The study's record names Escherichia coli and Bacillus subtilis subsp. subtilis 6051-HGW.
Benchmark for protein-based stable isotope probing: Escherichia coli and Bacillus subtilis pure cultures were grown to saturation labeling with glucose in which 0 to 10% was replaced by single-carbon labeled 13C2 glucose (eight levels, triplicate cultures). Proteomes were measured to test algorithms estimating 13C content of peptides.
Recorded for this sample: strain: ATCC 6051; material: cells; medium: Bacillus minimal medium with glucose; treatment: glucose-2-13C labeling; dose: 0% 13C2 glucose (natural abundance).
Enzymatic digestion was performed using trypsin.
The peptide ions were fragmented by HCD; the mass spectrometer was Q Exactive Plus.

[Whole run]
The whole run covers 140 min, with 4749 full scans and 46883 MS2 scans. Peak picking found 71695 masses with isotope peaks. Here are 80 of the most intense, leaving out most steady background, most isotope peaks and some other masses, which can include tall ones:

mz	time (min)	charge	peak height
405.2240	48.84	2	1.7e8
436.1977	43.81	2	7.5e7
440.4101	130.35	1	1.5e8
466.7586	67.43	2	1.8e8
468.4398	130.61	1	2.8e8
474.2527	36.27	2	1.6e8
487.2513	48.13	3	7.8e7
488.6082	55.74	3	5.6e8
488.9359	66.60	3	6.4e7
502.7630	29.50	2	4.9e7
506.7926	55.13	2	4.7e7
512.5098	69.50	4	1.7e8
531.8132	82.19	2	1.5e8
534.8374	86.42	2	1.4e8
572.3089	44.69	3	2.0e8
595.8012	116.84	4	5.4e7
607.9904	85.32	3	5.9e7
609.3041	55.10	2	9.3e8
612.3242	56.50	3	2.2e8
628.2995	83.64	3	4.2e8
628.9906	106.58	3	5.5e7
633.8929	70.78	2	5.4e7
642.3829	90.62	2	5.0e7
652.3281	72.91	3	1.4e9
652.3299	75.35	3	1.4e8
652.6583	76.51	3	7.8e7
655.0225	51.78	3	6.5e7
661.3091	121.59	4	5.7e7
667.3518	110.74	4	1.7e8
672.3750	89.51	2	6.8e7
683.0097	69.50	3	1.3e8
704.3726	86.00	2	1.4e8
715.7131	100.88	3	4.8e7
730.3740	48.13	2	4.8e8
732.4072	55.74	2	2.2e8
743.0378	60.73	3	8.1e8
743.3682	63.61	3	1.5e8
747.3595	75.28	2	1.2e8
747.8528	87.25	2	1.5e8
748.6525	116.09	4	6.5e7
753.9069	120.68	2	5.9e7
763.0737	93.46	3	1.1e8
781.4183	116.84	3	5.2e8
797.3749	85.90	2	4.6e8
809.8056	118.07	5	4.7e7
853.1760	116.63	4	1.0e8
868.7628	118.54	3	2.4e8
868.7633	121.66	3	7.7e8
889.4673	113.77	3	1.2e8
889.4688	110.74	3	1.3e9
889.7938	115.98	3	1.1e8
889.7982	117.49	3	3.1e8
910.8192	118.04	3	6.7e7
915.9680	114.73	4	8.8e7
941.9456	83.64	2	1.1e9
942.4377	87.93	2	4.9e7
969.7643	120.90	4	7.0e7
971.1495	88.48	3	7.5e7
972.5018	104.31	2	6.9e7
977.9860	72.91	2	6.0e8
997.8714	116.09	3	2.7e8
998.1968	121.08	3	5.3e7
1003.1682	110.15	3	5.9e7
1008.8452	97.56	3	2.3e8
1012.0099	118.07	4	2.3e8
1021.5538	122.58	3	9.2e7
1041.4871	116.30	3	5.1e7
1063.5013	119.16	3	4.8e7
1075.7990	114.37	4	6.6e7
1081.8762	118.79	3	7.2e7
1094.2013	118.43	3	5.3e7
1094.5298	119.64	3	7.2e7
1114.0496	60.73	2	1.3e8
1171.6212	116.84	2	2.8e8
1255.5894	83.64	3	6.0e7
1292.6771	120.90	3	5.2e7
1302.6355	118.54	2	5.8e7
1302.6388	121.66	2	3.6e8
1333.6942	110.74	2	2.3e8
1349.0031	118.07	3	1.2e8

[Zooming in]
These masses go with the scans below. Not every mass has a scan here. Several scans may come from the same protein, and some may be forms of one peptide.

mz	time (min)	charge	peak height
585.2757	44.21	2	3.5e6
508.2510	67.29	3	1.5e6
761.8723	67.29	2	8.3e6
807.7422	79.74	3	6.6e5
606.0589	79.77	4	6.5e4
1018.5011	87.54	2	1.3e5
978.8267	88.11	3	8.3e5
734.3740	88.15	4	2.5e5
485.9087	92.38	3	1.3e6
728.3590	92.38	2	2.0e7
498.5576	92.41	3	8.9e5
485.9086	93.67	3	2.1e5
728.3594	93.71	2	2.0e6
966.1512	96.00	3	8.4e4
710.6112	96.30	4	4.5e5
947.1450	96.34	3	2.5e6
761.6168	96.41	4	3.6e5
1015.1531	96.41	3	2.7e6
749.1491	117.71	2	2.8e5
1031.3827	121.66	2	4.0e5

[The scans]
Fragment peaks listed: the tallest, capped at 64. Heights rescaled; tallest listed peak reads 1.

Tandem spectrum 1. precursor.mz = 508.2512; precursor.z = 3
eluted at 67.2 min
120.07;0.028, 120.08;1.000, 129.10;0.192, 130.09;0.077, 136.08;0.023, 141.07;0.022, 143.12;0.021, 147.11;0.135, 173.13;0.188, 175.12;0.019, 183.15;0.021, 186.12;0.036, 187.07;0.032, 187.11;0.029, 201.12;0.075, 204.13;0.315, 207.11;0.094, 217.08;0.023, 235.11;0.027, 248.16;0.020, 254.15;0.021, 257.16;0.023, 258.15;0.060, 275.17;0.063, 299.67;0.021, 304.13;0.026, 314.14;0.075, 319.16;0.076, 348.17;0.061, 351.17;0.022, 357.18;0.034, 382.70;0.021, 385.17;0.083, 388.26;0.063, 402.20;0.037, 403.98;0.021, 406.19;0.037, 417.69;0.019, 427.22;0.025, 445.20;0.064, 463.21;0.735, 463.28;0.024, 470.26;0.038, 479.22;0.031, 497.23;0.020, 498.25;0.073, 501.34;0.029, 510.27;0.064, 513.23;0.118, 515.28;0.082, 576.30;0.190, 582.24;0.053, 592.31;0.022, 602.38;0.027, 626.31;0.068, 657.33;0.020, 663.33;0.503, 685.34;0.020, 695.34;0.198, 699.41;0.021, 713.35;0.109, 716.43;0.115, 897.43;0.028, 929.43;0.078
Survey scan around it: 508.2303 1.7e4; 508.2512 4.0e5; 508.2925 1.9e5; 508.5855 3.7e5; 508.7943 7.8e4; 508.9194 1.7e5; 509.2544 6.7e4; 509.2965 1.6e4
Peptide: IPTDAQSFSIGSDGK
Match confidence: very high
From: Flagellar basal-body rod protein FlgG (flgG, P23446)
Peak assignments:
- 147.11: y1
- 204.13: y2
- 319.16: y3
- 406.19: y4
- 463.21: y5
- 576.30: y6
- 663.33: y7
- 897.43: y9
- 427.22: b4
- 498.25: b5
- 626.31: b6
- 713.35: b7
- 129.10: y1-18
- 130.09: y1-17
- 186.12: y2-18
- 187.11: y2-17
- 445.20: y5-18
- 695.34: b7-18
- 929.43: b9-18
- 183.15: a2
- 470.26: a5
- 173.13: int. SI-28
- 187.07: int. DA
- 201.12: int. SI
- 207.11: int. SF-28
- 217.08: int. TD
- 235.11: int. SF
- 258.15: int. SIG
- 314.14: int. PTD
- 385.17: int. PTDA
- 513.23: int. PTDAQ
- 120.08: F immonium

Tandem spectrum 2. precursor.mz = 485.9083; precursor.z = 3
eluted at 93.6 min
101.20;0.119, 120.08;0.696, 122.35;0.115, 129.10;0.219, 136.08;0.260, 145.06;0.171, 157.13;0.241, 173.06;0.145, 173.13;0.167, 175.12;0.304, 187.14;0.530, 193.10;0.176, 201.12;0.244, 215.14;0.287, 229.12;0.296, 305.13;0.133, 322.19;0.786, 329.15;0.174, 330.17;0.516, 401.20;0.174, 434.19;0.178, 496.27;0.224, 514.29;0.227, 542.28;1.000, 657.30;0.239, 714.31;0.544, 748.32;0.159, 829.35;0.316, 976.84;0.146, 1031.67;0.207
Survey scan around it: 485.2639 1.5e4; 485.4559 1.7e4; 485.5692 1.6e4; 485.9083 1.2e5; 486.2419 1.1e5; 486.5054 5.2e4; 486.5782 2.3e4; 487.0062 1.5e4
Peptide: TLDLAIDGDGYFR
Match confidence: very high
From: Flagellar basal-body rod protein FlgG (flgG, P23446)
Peak assignments:
- 175.12: y1
- 322.19: y2
- 542.28: y4
- 657.30: y5
- 329.15: y5^2+
- 829.35: y7
- 215.14: b2
- 330.17: b3
- 514.29: b5
- 187.14: a2
- 145.06: int. DG-28
- 173.06: int. DG
- 201.12: int. LD-28
- 229.12: int. LD
- 120.08: F immonium
- 136.08: Y immonium

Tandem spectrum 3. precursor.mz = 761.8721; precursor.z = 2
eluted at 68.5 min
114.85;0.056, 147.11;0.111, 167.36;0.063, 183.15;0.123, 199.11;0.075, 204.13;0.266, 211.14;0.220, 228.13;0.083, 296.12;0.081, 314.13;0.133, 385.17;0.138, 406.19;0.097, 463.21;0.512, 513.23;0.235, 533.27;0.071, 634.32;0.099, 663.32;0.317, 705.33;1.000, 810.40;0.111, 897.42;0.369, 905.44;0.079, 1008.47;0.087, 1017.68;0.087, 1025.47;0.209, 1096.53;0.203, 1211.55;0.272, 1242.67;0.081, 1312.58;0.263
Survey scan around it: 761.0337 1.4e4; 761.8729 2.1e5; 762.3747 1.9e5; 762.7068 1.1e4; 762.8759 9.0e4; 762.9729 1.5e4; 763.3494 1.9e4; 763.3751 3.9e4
The same neutral mass as scan 1, in a different charge state. Recurring here: that scan's y1, y2, y4, y5, y7 and y9.
Peptide: IPTDAQSFSIGSDGK
Match confidence: very high
From: Flagellar basal-body rod protein FlgG (flgG, P23446)
Peak assignments:
- 147.11: y1
- 204.13: y2
- 406.19: y4
- 463.21: y5
- 663.32: y7
- 810.40: y8
- 897.42: y9
- 1025.47: y10
- 1096.53: y11
- 1211.55: y12
- 705.33: y14^2+
- 211.14: b2
- 1008.47: y10-17
- 183.15: a2
- 199.11: int. PT
- 296.12: int. PTD-18
- 314.13: int. PTD
- 385.17: int. PTDA
- 513.23: int. PTDAQ

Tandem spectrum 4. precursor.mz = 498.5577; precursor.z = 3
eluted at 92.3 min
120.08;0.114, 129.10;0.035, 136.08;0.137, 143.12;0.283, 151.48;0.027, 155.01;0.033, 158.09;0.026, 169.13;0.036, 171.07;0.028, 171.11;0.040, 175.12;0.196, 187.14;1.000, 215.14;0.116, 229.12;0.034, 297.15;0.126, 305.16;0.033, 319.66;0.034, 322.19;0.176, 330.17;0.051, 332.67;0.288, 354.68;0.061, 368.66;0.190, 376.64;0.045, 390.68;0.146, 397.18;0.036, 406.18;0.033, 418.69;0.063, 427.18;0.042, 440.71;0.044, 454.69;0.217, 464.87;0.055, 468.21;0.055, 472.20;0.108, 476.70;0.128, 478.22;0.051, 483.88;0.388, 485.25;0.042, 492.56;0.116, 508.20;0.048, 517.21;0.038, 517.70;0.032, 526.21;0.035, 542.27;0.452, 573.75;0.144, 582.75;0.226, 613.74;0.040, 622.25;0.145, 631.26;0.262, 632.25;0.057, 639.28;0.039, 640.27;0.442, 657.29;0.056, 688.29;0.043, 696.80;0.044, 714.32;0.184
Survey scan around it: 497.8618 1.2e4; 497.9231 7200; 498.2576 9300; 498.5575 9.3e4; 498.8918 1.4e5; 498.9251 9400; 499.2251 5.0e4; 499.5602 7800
Against scan 2, the neutral mass is about 37.95 Da heavier. Shared peaks include scan 2's b2, b3, y1, y2, y4 and y5.
Peptide: TLDLAIDGDGYFR, carrying a calcium ion in place of two protons (+37.947 Da) at an undetermined site
Match confidence: high
From: Flagellar basal-body rod protein FlgG (flgG, P23446)
Peak assignments:
- 175.12: y1
- 322.19: y2
- 485.25: y3
- 542.27: y4
- 657.29: y5
- 714.32: y6
- 526.21: y9^2+
- 582.75: y10^2+
- 640.27: y11^2+
- 427.18: y11^3+
- 696.80: y12^2+
- 464.87: y12^3+
- 215.14: b2
- 330.17: b3
- 158.09: y1-17
- 305.16: y2-17
- 517.21: y9-18^2+
- 517.70: y9-17^2+
- 573.75: y10-18^2+
- 631.26: y11-18^2+
- 688.29: y12-17^2+
- 187.14: a2
- 492.56: precursor-18^3+
- 229.12: int. LD
- 120.08: F immonium
- 136.08: Y immonium

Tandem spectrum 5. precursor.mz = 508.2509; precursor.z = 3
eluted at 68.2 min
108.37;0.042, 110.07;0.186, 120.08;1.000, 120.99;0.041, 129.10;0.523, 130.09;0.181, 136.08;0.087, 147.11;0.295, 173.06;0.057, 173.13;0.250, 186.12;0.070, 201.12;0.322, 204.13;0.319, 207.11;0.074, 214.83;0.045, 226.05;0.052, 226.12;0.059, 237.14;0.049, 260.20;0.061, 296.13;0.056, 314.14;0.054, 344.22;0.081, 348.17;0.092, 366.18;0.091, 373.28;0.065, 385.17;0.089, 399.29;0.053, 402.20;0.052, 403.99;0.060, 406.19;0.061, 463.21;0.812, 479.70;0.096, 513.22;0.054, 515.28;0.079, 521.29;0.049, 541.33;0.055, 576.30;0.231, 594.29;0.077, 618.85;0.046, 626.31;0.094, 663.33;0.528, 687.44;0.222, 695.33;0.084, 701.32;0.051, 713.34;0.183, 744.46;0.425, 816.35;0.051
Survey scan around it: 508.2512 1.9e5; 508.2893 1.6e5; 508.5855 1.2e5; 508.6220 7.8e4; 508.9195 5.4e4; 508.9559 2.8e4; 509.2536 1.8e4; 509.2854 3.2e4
Same precursor as scan 1. Shared peaks include scan 1's b6, b7, y1, y2, y4, y5, y6 and y7.
Peptide: IPTDAQSFSIGSDGK
Match confidence: very high
From: Flagellar basal-body rod protein FlgG (flgG, P23446)
Peak assignments:
- 147.11: y1
- 204.13: y2
- 406.19: y4
- 463.21: y5
- 576.30: y6
- 663.33: y7
- 626.31: b6
- 713.34: b7
- 129.10: y1-18
- 130.09: y1-17
- 186.12: y2-18
- 173.06: int. DG
- 173.13: int. SI-28
- 201.12: int. SI
- 314.14: int. PTD
- 385.17: int. PTDA
- 120.08: F immonium

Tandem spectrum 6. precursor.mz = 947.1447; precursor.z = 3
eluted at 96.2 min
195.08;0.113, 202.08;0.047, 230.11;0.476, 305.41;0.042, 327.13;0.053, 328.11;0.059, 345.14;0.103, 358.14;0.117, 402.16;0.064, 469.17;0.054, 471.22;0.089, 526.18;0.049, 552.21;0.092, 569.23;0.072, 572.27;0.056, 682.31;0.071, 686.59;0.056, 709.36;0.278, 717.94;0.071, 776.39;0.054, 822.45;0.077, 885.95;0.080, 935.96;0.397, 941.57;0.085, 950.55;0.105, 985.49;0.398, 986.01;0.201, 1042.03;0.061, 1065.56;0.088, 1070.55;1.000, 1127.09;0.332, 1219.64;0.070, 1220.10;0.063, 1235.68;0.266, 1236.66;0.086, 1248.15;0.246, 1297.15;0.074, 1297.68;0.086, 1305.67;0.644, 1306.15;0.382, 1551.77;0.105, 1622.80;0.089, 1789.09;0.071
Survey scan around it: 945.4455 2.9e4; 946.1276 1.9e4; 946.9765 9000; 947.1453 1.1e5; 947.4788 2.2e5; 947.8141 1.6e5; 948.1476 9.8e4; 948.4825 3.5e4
Peptide: TQDGGQIGIVTFANSDGLDKIGSNLYR
Match confidence: very high
From: Flagellar basal-body rod protein FlgG (flgG, P23446)
Peak assignments:
- 709.36: y6
- 822.45: y7
- 950.55: y8
- 1065.56: y9
- 1235.68: y11
- 1551.77: y14
- 776.39: y14^2+
- 1622.80: y15
- 935.96: y17^2+
- 985.49: y18^2+
- 1042.03: y19^2+
- 1127.09: y21^2+
- 1219.64: y23^2+
- 1248.15: y24^2+
- 1305.67: y25^2+
- 230.11: b2
- 345.14: b3
- 402.16: b4
- 1070.55: b11
- 1297.15: y25-17^2+
- 327.13: b3-18
- 328.11: b3-17
- 569.23: b6-18
- 682.31: b7-18
- 202.08: int. NS
- 358.14: int. QDGG

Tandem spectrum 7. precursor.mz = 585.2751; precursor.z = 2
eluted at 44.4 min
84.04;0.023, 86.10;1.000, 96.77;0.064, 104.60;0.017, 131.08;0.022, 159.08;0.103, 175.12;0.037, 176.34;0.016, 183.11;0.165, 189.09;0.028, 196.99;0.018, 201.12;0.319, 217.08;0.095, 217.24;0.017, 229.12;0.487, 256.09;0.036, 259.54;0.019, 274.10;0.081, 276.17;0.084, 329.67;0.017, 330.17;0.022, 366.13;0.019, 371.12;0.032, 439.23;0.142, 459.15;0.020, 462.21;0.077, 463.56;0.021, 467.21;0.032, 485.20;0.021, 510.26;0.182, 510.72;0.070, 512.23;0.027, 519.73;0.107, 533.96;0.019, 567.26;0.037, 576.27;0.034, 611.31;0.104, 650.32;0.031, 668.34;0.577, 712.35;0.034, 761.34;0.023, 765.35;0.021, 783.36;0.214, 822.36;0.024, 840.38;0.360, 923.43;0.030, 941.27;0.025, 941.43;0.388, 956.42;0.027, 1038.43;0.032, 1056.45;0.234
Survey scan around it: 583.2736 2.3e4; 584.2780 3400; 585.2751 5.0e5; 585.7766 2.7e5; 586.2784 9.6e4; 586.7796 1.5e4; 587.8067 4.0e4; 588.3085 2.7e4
Peptide: IDTGDGTAYTR
Match confidence: very high
From: Flagellar basal-body rod protein FlgG (flgG, P23446)
Peak assignments:
- 175.12: y1
- 276.17: y2
- 439.23: y3
- 510.26: y4
- 611.31: y5
- 668.34: y6
- 783.36: y7
- 840.38: y8
- 941.43: y9
- 1056.45: y10
- 229.12: b2
- 330.17: b3
- 650.32: y6-18
- 765.35: y7-18
- 923.43: y9-18
- 462.21: y9-18^2+
- 519.73: y10-18^2+
- 201.12: a2
- 576.27: precursor-18^2+
- 131.08: int. TG-28
- 159.08: int. TG
- 189.09: int. DT-28
- 217.08: int. DT
- 256.09: int. DTG-18
- 274.10: int. DTG
- 86.10: L/I immonium

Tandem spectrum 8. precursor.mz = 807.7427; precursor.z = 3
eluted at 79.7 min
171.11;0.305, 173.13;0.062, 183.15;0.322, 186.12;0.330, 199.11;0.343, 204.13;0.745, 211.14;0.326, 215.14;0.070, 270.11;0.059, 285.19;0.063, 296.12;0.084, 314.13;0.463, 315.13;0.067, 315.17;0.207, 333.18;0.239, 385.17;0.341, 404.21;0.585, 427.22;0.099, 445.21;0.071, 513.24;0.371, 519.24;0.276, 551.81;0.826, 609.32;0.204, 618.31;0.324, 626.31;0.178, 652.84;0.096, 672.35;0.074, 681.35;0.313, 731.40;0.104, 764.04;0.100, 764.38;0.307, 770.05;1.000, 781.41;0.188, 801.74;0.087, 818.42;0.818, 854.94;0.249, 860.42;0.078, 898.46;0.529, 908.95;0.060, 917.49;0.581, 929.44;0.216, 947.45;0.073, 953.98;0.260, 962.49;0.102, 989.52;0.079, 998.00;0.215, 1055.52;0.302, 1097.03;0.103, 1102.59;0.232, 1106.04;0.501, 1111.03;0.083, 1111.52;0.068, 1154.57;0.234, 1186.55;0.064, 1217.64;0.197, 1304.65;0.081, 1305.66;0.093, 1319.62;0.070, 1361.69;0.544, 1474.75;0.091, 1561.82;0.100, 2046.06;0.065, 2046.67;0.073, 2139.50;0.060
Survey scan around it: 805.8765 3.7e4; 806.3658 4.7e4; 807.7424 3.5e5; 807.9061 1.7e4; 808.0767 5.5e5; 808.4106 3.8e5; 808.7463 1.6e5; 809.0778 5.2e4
Relative to scan 1, the neutral mass is about 898.47 Da heavier. The peaks in common include that scan's b4, b6 and y2. Shifted by that mass: scan 1's y3 to 1217.64 (y12 here), y4 to 1304.65 (y13 here), y5 to 1361.69 (y14 here), y6 to 1474.75 (y15 here), y7 to 1561.82 (y16 here).
Peptide: IPTDAQSFSIGSDGKVSIVDAEGK
Match confidence: very high
From: Flagellar basal-body rod protein FlgG (flgG, P23446)
Peak assignments:
- 204.13: y2
- 333.18: y3
- 404.21: y4
- 519.24: y5
- 618.31: y6
- 731.40: y7
- 818.42: y8
- 917.49: y9
- 551.81: y11^2+
- 1217.64: y12
- 609.32: y12^2+
- 1304.65: y13
- 652.84: y13^2+
- 1361.69: y14
- 681.35: y14^2+
- 1474.75: y15
- 1561.82: y16
- 781.41: y16^2+
- 854.94: y17^2+
- 898.46: y18^2+
- 962.49: y19^2+
- 998.00: y20^2+
- 1055.52: y21^2+
- 1106.04: y22^2+
- 1154.57: y23^2+
- 770.05: y23^3+
- 211.14: b2
- 427.22: b4
- 626.31: b6
- 860.42: b8
- 947.45: b9
- 1319.62: b13
- 186.12: y2-18
- 315.17: y3-18
- 672.35: y14-18^2+
- 953.98: y19-17^2+
- 1097.03: y22-18^2+
- 929.44: b9-18
- 183.15: a2
- 801.74: precursor-18^3+
- 171.11: int. IG
- 199.11: int. PT
- 285.19: int. GKV
- 296.12: int. PTD-18
- 314.13: int. PTD
- 385.17: int. PTDA
- 1305.66: y13 13C

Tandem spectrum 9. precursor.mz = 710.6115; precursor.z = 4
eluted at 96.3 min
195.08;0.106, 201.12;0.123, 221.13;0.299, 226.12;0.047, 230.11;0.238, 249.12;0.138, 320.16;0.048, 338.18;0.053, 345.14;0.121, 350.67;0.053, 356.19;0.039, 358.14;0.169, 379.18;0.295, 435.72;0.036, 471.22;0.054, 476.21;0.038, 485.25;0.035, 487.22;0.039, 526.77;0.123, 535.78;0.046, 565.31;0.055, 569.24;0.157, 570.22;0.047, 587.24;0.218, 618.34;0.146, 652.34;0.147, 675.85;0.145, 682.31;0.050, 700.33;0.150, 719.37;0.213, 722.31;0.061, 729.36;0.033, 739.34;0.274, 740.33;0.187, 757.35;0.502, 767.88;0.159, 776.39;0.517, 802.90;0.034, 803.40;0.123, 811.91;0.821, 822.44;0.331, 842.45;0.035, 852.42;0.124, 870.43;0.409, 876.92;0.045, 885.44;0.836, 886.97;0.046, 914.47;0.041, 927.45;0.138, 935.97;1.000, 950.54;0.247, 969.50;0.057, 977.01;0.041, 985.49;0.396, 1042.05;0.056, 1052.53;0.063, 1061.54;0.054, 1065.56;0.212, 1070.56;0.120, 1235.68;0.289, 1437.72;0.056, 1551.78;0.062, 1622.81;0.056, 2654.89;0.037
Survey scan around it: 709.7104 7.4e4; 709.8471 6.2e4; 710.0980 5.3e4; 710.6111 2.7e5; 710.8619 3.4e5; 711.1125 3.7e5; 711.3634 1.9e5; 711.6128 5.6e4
Same neutral mass as scan 6, at another charge and at about the same time. Shared peaks include scan 6's y9, y11, y14, y14^2+, y15, y17^2+, y18^2+ and y19^2+.
Peptide: TQDGGQIGIVTFANSDGLDKIGSNLYR
Match confidence: very high
From: Flagellar basal-body rod protein FlgG (flgG, P23446)
Peak assignments:
- 338.18: y2
- 565.31: y4
- 652.34: y5
- 822.44: y7
- 950.54: y8
- 1065.56: y9
- 1235.68: y11
- 618.34: y11^2+
- 675.85: y12^2+
- 1437.72: y13
- 719.37: y13^2+
- 1551.78: y14
- 776.39: y14^2+
- 1622.81: y15
- 811.91: y15^2+
- 885.44: y16^2+
- 935.97: y17^2+
- 985.49: y18^2+
- 1042.05: y19^2+
- 230.11: b2
- 345.14: b3
- 587.24: b6
- 700.33: b7
- 757.35: b8
- 870.43: b9
- 969.50: b10
- 1070.56: b11
- 767.88: y14-17^2+
- 802.90: y15-18^2+
- 803.40: y15-17^2+
- 876.92: y16-17^2+
- 927.45: y17-17^2+
- 1061.54: y20-18^2+
- 569.24: b6-18
- 570.22: b6-17
- 682.31: b7-18
- 739.34: b8-18
- 852.42: b9-18
- 1052.53: b11-18
- 201.12: int. VT
- 221.13: int. TF-28
- 249.12: int. TF
- 320.16: int. TFA
- 356.19: int. GGQI
- 358.14: int. QDGG

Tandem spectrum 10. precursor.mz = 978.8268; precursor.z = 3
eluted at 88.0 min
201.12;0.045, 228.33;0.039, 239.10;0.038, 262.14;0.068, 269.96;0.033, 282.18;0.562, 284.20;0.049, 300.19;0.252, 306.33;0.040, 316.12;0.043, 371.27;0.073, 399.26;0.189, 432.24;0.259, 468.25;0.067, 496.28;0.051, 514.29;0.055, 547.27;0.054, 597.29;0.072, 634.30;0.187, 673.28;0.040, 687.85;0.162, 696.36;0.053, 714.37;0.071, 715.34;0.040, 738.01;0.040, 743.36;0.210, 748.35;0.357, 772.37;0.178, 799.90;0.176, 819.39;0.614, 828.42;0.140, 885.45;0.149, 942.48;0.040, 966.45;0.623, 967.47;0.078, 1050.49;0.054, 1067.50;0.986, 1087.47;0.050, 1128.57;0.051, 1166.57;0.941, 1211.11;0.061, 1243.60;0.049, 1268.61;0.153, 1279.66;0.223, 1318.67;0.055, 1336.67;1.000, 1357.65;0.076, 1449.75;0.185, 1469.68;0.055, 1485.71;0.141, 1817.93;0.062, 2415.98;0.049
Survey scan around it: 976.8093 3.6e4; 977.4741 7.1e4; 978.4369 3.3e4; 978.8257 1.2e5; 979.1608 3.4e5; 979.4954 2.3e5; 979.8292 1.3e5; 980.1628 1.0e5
Peptide: VSIVDAEGKTQDGGQIGIVTFANSDGLDK
Match confidence: very high
From: Flagellar basal-body rod protein FlgG (flgG, P23446)
Peak assignments:
- 262.14: y2
- 432.24: y4
- 547.27: y5
- 634.30: y6
- 748.35: y7
- 819.39: y8
- 966.45: y9
- 1067.50: y10
- 1166.57: y11
- 1279.66: y12
- 1336.67: y13
- 1449.75: y14
- 1211.11: y24^2+
- 1268.61: y25^2+
- 300.19: b3
- 399.26: b4
- 514.29: b5
- 714.37: b7
- 1128.57: b11
- 1243.60: b12
- 1357.65: b14
- 1485.71: b15
- 743.36: b15^2+
- 799.90: b16^2+
- 828.42: b17^2+
- 1050.49: y10-17
- 1318.67: y13-18
- 282.18: b3-18
- 496.28: b5-18
- 696.36: b7-18
- 371.27: a4
- 201.12: int. SI
- 284.20: int. IGI

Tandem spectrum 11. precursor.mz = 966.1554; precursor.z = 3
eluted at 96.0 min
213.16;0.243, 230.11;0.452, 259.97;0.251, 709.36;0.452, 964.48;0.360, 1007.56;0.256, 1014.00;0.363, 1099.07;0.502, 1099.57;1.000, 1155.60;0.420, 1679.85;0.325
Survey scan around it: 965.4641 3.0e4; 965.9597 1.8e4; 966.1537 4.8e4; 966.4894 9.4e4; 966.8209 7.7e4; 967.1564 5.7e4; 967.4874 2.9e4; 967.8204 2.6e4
Peptide: TQDGGQIGIVTFANSDGLDK(cam)IGSNLYR
Match confidence: low
From: Flagellar basal-body rod protein FlgG (flgG, P23446), if the peptide is right
Peak assignments:
- 709.36: y6
- 1007.56: y8
- 1679.85: y15
- 964.48: y17^2+
- 1014.00: y18^2+
- 1099.07: y20^2+
- 1155.60: y21^2+
- 230.11: b2
- 213.16: int. IV
- 1099.57: y20^2+ 13C

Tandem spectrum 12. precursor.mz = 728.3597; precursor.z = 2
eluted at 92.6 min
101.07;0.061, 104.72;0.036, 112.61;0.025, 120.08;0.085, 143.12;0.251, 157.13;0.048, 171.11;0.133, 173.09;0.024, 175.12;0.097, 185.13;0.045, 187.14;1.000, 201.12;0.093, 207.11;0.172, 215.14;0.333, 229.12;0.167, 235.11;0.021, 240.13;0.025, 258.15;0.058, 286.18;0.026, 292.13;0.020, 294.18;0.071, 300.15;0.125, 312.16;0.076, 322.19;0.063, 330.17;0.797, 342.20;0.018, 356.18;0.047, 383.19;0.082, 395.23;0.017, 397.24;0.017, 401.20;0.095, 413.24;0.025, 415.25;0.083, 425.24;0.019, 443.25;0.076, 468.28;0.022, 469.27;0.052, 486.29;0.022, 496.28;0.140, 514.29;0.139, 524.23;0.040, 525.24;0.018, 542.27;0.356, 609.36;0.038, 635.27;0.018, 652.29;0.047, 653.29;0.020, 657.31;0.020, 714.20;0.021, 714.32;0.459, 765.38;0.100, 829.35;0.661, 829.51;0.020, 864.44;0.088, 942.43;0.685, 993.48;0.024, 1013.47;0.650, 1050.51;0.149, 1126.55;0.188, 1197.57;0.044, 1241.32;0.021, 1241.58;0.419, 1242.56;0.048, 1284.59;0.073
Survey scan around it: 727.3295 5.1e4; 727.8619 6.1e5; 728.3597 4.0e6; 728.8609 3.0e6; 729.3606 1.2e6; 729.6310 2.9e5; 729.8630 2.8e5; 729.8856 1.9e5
The same neutral mass as scan 2, at another charge. The peaks in common include scan 2's b2, b3, b5, y1, y2, y4, y5 and y7.
Peptide: TLDLAIDGDGYFR
Match confidence: very high
From: Flagellar basal-body rod protein FlgG (flgG, P23446)
Peak assignments:
- 175.12: y1
- 322.19: y2
- 542.27: y4
- 657.31: y5
- 714.32: y6
- 829.35: y7
- 942.43: y8
- 1013.47: y9
- 1126.55: y10
- 1241.58: y11
- 215.14: b2
- 330.17: b3
- 443.25: b4
- 514.29: b5
- 525.24: y4-17
- 312.16: b3-18
- 425.24: b4-18
- 496.28: b5-18
- 609.36: b6-18
- 187.14: a2
- 415.25: a4
- 486.29: a5
- 157.13: int. LA-28
- 185.13: int. LA
- 201.12: int. LD-28
- 229.12: int. LD
- 300.15: int. DLA
- 342.20: int. LDL
- 413.24: int. LDLA
- 120.08: F immonium
Likely also present: AVSFGEVLQDDFK, charge 2, m/z 727.86; its peaks: b2 171.11, b3 258.15, y2 294.18, y4 524.23, y5 652.29, y6 765.38, y7 864.44, y8 993.48, y9 1050.51, y10 1197.57

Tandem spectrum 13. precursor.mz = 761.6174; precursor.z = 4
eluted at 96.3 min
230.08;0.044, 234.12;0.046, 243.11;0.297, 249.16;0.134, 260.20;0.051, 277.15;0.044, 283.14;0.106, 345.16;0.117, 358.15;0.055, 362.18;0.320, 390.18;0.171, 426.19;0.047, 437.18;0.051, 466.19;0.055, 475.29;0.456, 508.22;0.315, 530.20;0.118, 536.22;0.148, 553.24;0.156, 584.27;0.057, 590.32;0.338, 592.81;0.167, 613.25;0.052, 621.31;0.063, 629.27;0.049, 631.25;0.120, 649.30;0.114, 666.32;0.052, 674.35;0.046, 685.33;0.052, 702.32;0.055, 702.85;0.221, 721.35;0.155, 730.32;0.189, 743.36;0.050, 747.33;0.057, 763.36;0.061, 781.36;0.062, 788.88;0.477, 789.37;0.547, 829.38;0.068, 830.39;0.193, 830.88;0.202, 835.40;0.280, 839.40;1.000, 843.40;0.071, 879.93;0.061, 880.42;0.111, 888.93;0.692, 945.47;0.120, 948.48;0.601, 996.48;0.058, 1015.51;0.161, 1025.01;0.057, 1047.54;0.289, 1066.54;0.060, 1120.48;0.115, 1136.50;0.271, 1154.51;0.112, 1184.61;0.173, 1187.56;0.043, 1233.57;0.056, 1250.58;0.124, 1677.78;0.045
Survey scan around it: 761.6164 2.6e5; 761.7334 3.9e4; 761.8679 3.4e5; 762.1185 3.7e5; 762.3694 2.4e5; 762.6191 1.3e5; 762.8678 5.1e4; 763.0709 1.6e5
Peptide: AGNFYLDNTGTLVTGDGYHVLNMN(deam)GGTIK
Match confidence: very high
From: Flagellar basal-body rod protein FlgG (flgG, P23446)
Peak assignments:
- 260.20: y2
- 475.29: y5
- 590.32: y6
- 721.35: y7
- 835.40: y8
- 948.48: y9
- 1047.54: y10
- 1184.61: y11
- 592.81: y11^2+
- 674.35: y12^2+
- 702.85: y13^2+
- 788.88: y15^2+
- 1677.78: y16
- 839.40: y16^2+
- 888.93: y17^2+
- 945.47: y18^2+
- 243.11: b3
- 390.18: b4
- 553.24: b5
- 666.32: b6
- 781.36: b7
- 1154.51: b11
- 830.39: y16-18^2+
- 830.88: y16-17^2+
- 879.93: y17-18^2+
- 880.42: y17-17^2+
- 1015.51: y20-18^2+
- 1066.54: y21-17^2+
- 536.22: b5-17
- 649.30: b6-17
- 1136.50: b11-18
- 1250.58: b12-17
- 362.18: a4
- 230.08: int. DN
- 249.16: int. YL-28
- 277.15: int. YL
- 358.15: int. GYH
- 789.37: y15^2+ 13C

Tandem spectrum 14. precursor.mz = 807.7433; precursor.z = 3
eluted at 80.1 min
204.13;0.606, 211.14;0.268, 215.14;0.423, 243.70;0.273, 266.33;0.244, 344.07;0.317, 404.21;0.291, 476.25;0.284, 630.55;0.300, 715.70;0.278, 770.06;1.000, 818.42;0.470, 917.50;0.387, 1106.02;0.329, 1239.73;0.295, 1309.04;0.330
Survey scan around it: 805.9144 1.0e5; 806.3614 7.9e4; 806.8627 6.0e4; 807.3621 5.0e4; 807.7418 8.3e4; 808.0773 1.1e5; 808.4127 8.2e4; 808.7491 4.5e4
The same precursor as scan 8 and at about the same time. Recurring here: that scan's b2, y2, y4, y8, y9 and y22^2+.
Peptide: IPTDAQSFSIGSDGKVSIVDAEGK
Match confidence: low
From: Flagellar basal-body rod protein FlgG (flgG, P23446), if the peptide is right
Peak assignments:
- 204.13: y2
- 404.21: y4
- 818.42: y8
- 917.50: y9
- 1106.02: y22^2+
- 211.14: b2

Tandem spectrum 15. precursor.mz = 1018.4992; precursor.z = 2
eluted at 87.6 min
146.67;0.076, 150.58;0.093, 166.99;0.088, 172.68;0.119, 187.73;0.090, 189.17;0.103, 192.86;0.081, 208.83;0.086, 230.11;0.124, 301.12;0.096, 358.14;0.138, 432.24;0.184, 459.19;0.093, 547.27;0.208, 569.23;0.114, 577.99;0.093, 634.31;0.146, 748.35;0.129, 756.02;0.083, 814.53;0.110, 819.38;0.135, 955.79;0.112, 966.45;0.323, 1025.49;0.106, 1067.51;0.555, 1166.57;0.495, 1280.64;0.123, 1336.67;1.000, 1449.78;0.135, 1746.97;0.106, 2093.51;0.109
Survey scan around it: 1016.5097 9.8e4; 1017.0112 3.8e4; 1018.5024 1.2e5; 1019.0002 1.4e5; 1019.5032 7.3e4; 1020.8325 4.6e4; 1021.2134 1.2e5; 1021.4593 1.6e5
Compared with scan 6, the neutral mass is about 803.43 Da lighter. The peaks in common include scan 6's b2. Shifted by that mass: scan 6's y11 to 432.24 (y4 here), y14 to 748.35 (y7 here), y15 to 819.38 (y8 here).
Peptide: TQDGGQIGIVTFANSDGLDK
Match confidence: very high
From: Flagellar basal-body rod protein FlgG (flgG, P23446)
Peak assignments:
- 432.24: y4
- 547.27: y5
- 634.31: y6
- 748.35: y7
- 819.38: y8
- 966.45: y9
- 1067.51: y10
- 1166.57: y11
- 1336.67: y13
- 1449.78: y14
- 230.11: b2
- 459.19: b5
- 569.23: b6-18
- 301.12: int. QDG
- 358.14: int. QDGG

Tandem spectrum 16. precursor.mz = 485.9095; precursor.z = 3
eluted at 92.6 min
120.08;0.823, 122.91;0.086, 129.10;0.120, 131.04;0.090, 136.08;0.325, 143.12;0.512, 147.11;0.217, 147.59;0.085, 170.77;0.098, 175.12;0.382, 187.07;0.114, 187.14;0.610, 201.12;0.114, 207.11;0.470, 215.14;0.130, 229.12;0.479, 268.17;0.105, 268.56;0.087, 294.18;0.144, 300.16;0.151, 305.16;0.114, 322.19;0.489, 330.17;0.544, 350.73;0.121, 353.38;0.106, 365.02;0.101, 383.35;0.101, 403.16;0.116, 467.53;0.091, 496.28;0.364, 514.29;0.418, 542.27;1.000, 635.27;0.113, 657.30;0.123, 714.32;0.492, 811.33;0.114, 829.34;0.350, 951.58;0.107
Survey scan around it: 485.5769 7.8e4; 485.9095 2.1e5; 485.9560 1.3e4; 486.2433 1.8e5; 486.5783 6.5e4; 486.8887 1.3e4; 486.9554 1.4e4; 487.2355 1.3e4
The same neutral mass as scan 12, in a different charge state and at about the same time. The peaks in common include scan 12's b3, b5, y1, y2, y4, y5, y6 and y7.
Peptide: TLDLAIDGDGYFR
Match confidence: very high
From: Flagellar basal-body rod protein FlgG (flgG, P23446)
Peak assignments:
- 175.12: y1
- 322.19: y2
- 542.27: y4
- 657.30: y5
- 714.32: y6
- 829.34: y7
- 215.14: b2
- 330.17: b3
- 514.29: b5
- 305.16: y2-17
- 811.33: y7-18
- 496.28: b5-18
- 187.14: a2
- 201.12: int. LD-28
- 229.12: int. LD
- 300.16: int. DLA
- 120.08: F immonium
- 136.08: Y immonium

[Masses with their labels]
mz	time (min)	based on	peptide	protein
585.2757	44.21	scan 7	IDTGDGTAYTR	flgG
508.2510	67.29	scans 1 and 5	IPTDAQSFSIGSDGK	flgG
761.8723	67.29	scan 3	IPTDAQSFSIGSDGK	flgG
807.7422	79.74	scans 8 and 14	IPTDAQSFSIGSDGKVSIVDAEGK	flgG
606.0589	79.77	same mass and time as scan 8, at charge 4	IPTDAQSFSIGSDGKVSIVDAEGK	flgG
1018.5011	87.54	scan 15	TQDGGQIGIVTFANSDGLDK	flgG
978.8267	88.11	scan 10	VSIVDAEGKTQDGGQIGIVTFANSDGLDK	flgG
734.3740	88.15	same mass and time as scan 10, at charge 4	VSIVDAEGKTQDGGQIGIVTFANSDGLDK	flgG
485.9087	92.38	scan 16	TLDLAIDGDGYFR	flgG
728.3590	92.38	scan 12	TLDLAIDGDGYFR	flgG
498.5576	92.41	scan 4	TLDLAIDGDGYFR with a calcium ion in place of two protons (+37.947 Da) (unlocalised)	flgG
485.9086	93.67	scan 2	TLDLAIDGDGYFR	flgG
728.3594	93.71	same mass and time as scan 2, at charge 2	TLDLAIDGDGYFR	flgG
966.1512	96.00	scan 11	TQDGGQIGIVTFANSDGLDK(cam)IGSNLYR (only a guess)	flgG, if the peptide is right
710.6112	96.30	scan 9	TQDGGQIGIVTFANSDGLDKIGSNLYR	flgG
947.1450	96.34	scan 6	TQDGGQIGIVTFANSDGLDKIGSNLYR	flgG
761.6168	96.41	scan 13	AGNFYLDNTGTLVTGDGYHVLNMN(deam)GGTIK	flgG
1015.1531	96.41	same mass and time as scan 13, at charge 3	AGNFYLDNTGTLVTGDGYHVLNMN(deam)GGTIK	flgG
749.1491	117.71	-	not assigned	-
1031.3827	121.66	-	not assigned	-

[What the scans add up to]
- Scans 1, 2, 3, 4, 5, 6, 7, 8, 9, 10, 12, 13, 15 and 16: 8 peptides of Flagellar basal-body rod protein FlgG (flgG, P23446). These scans cover residues 91-194 of its 264 residues. Scans 11 and 14 may belong here too.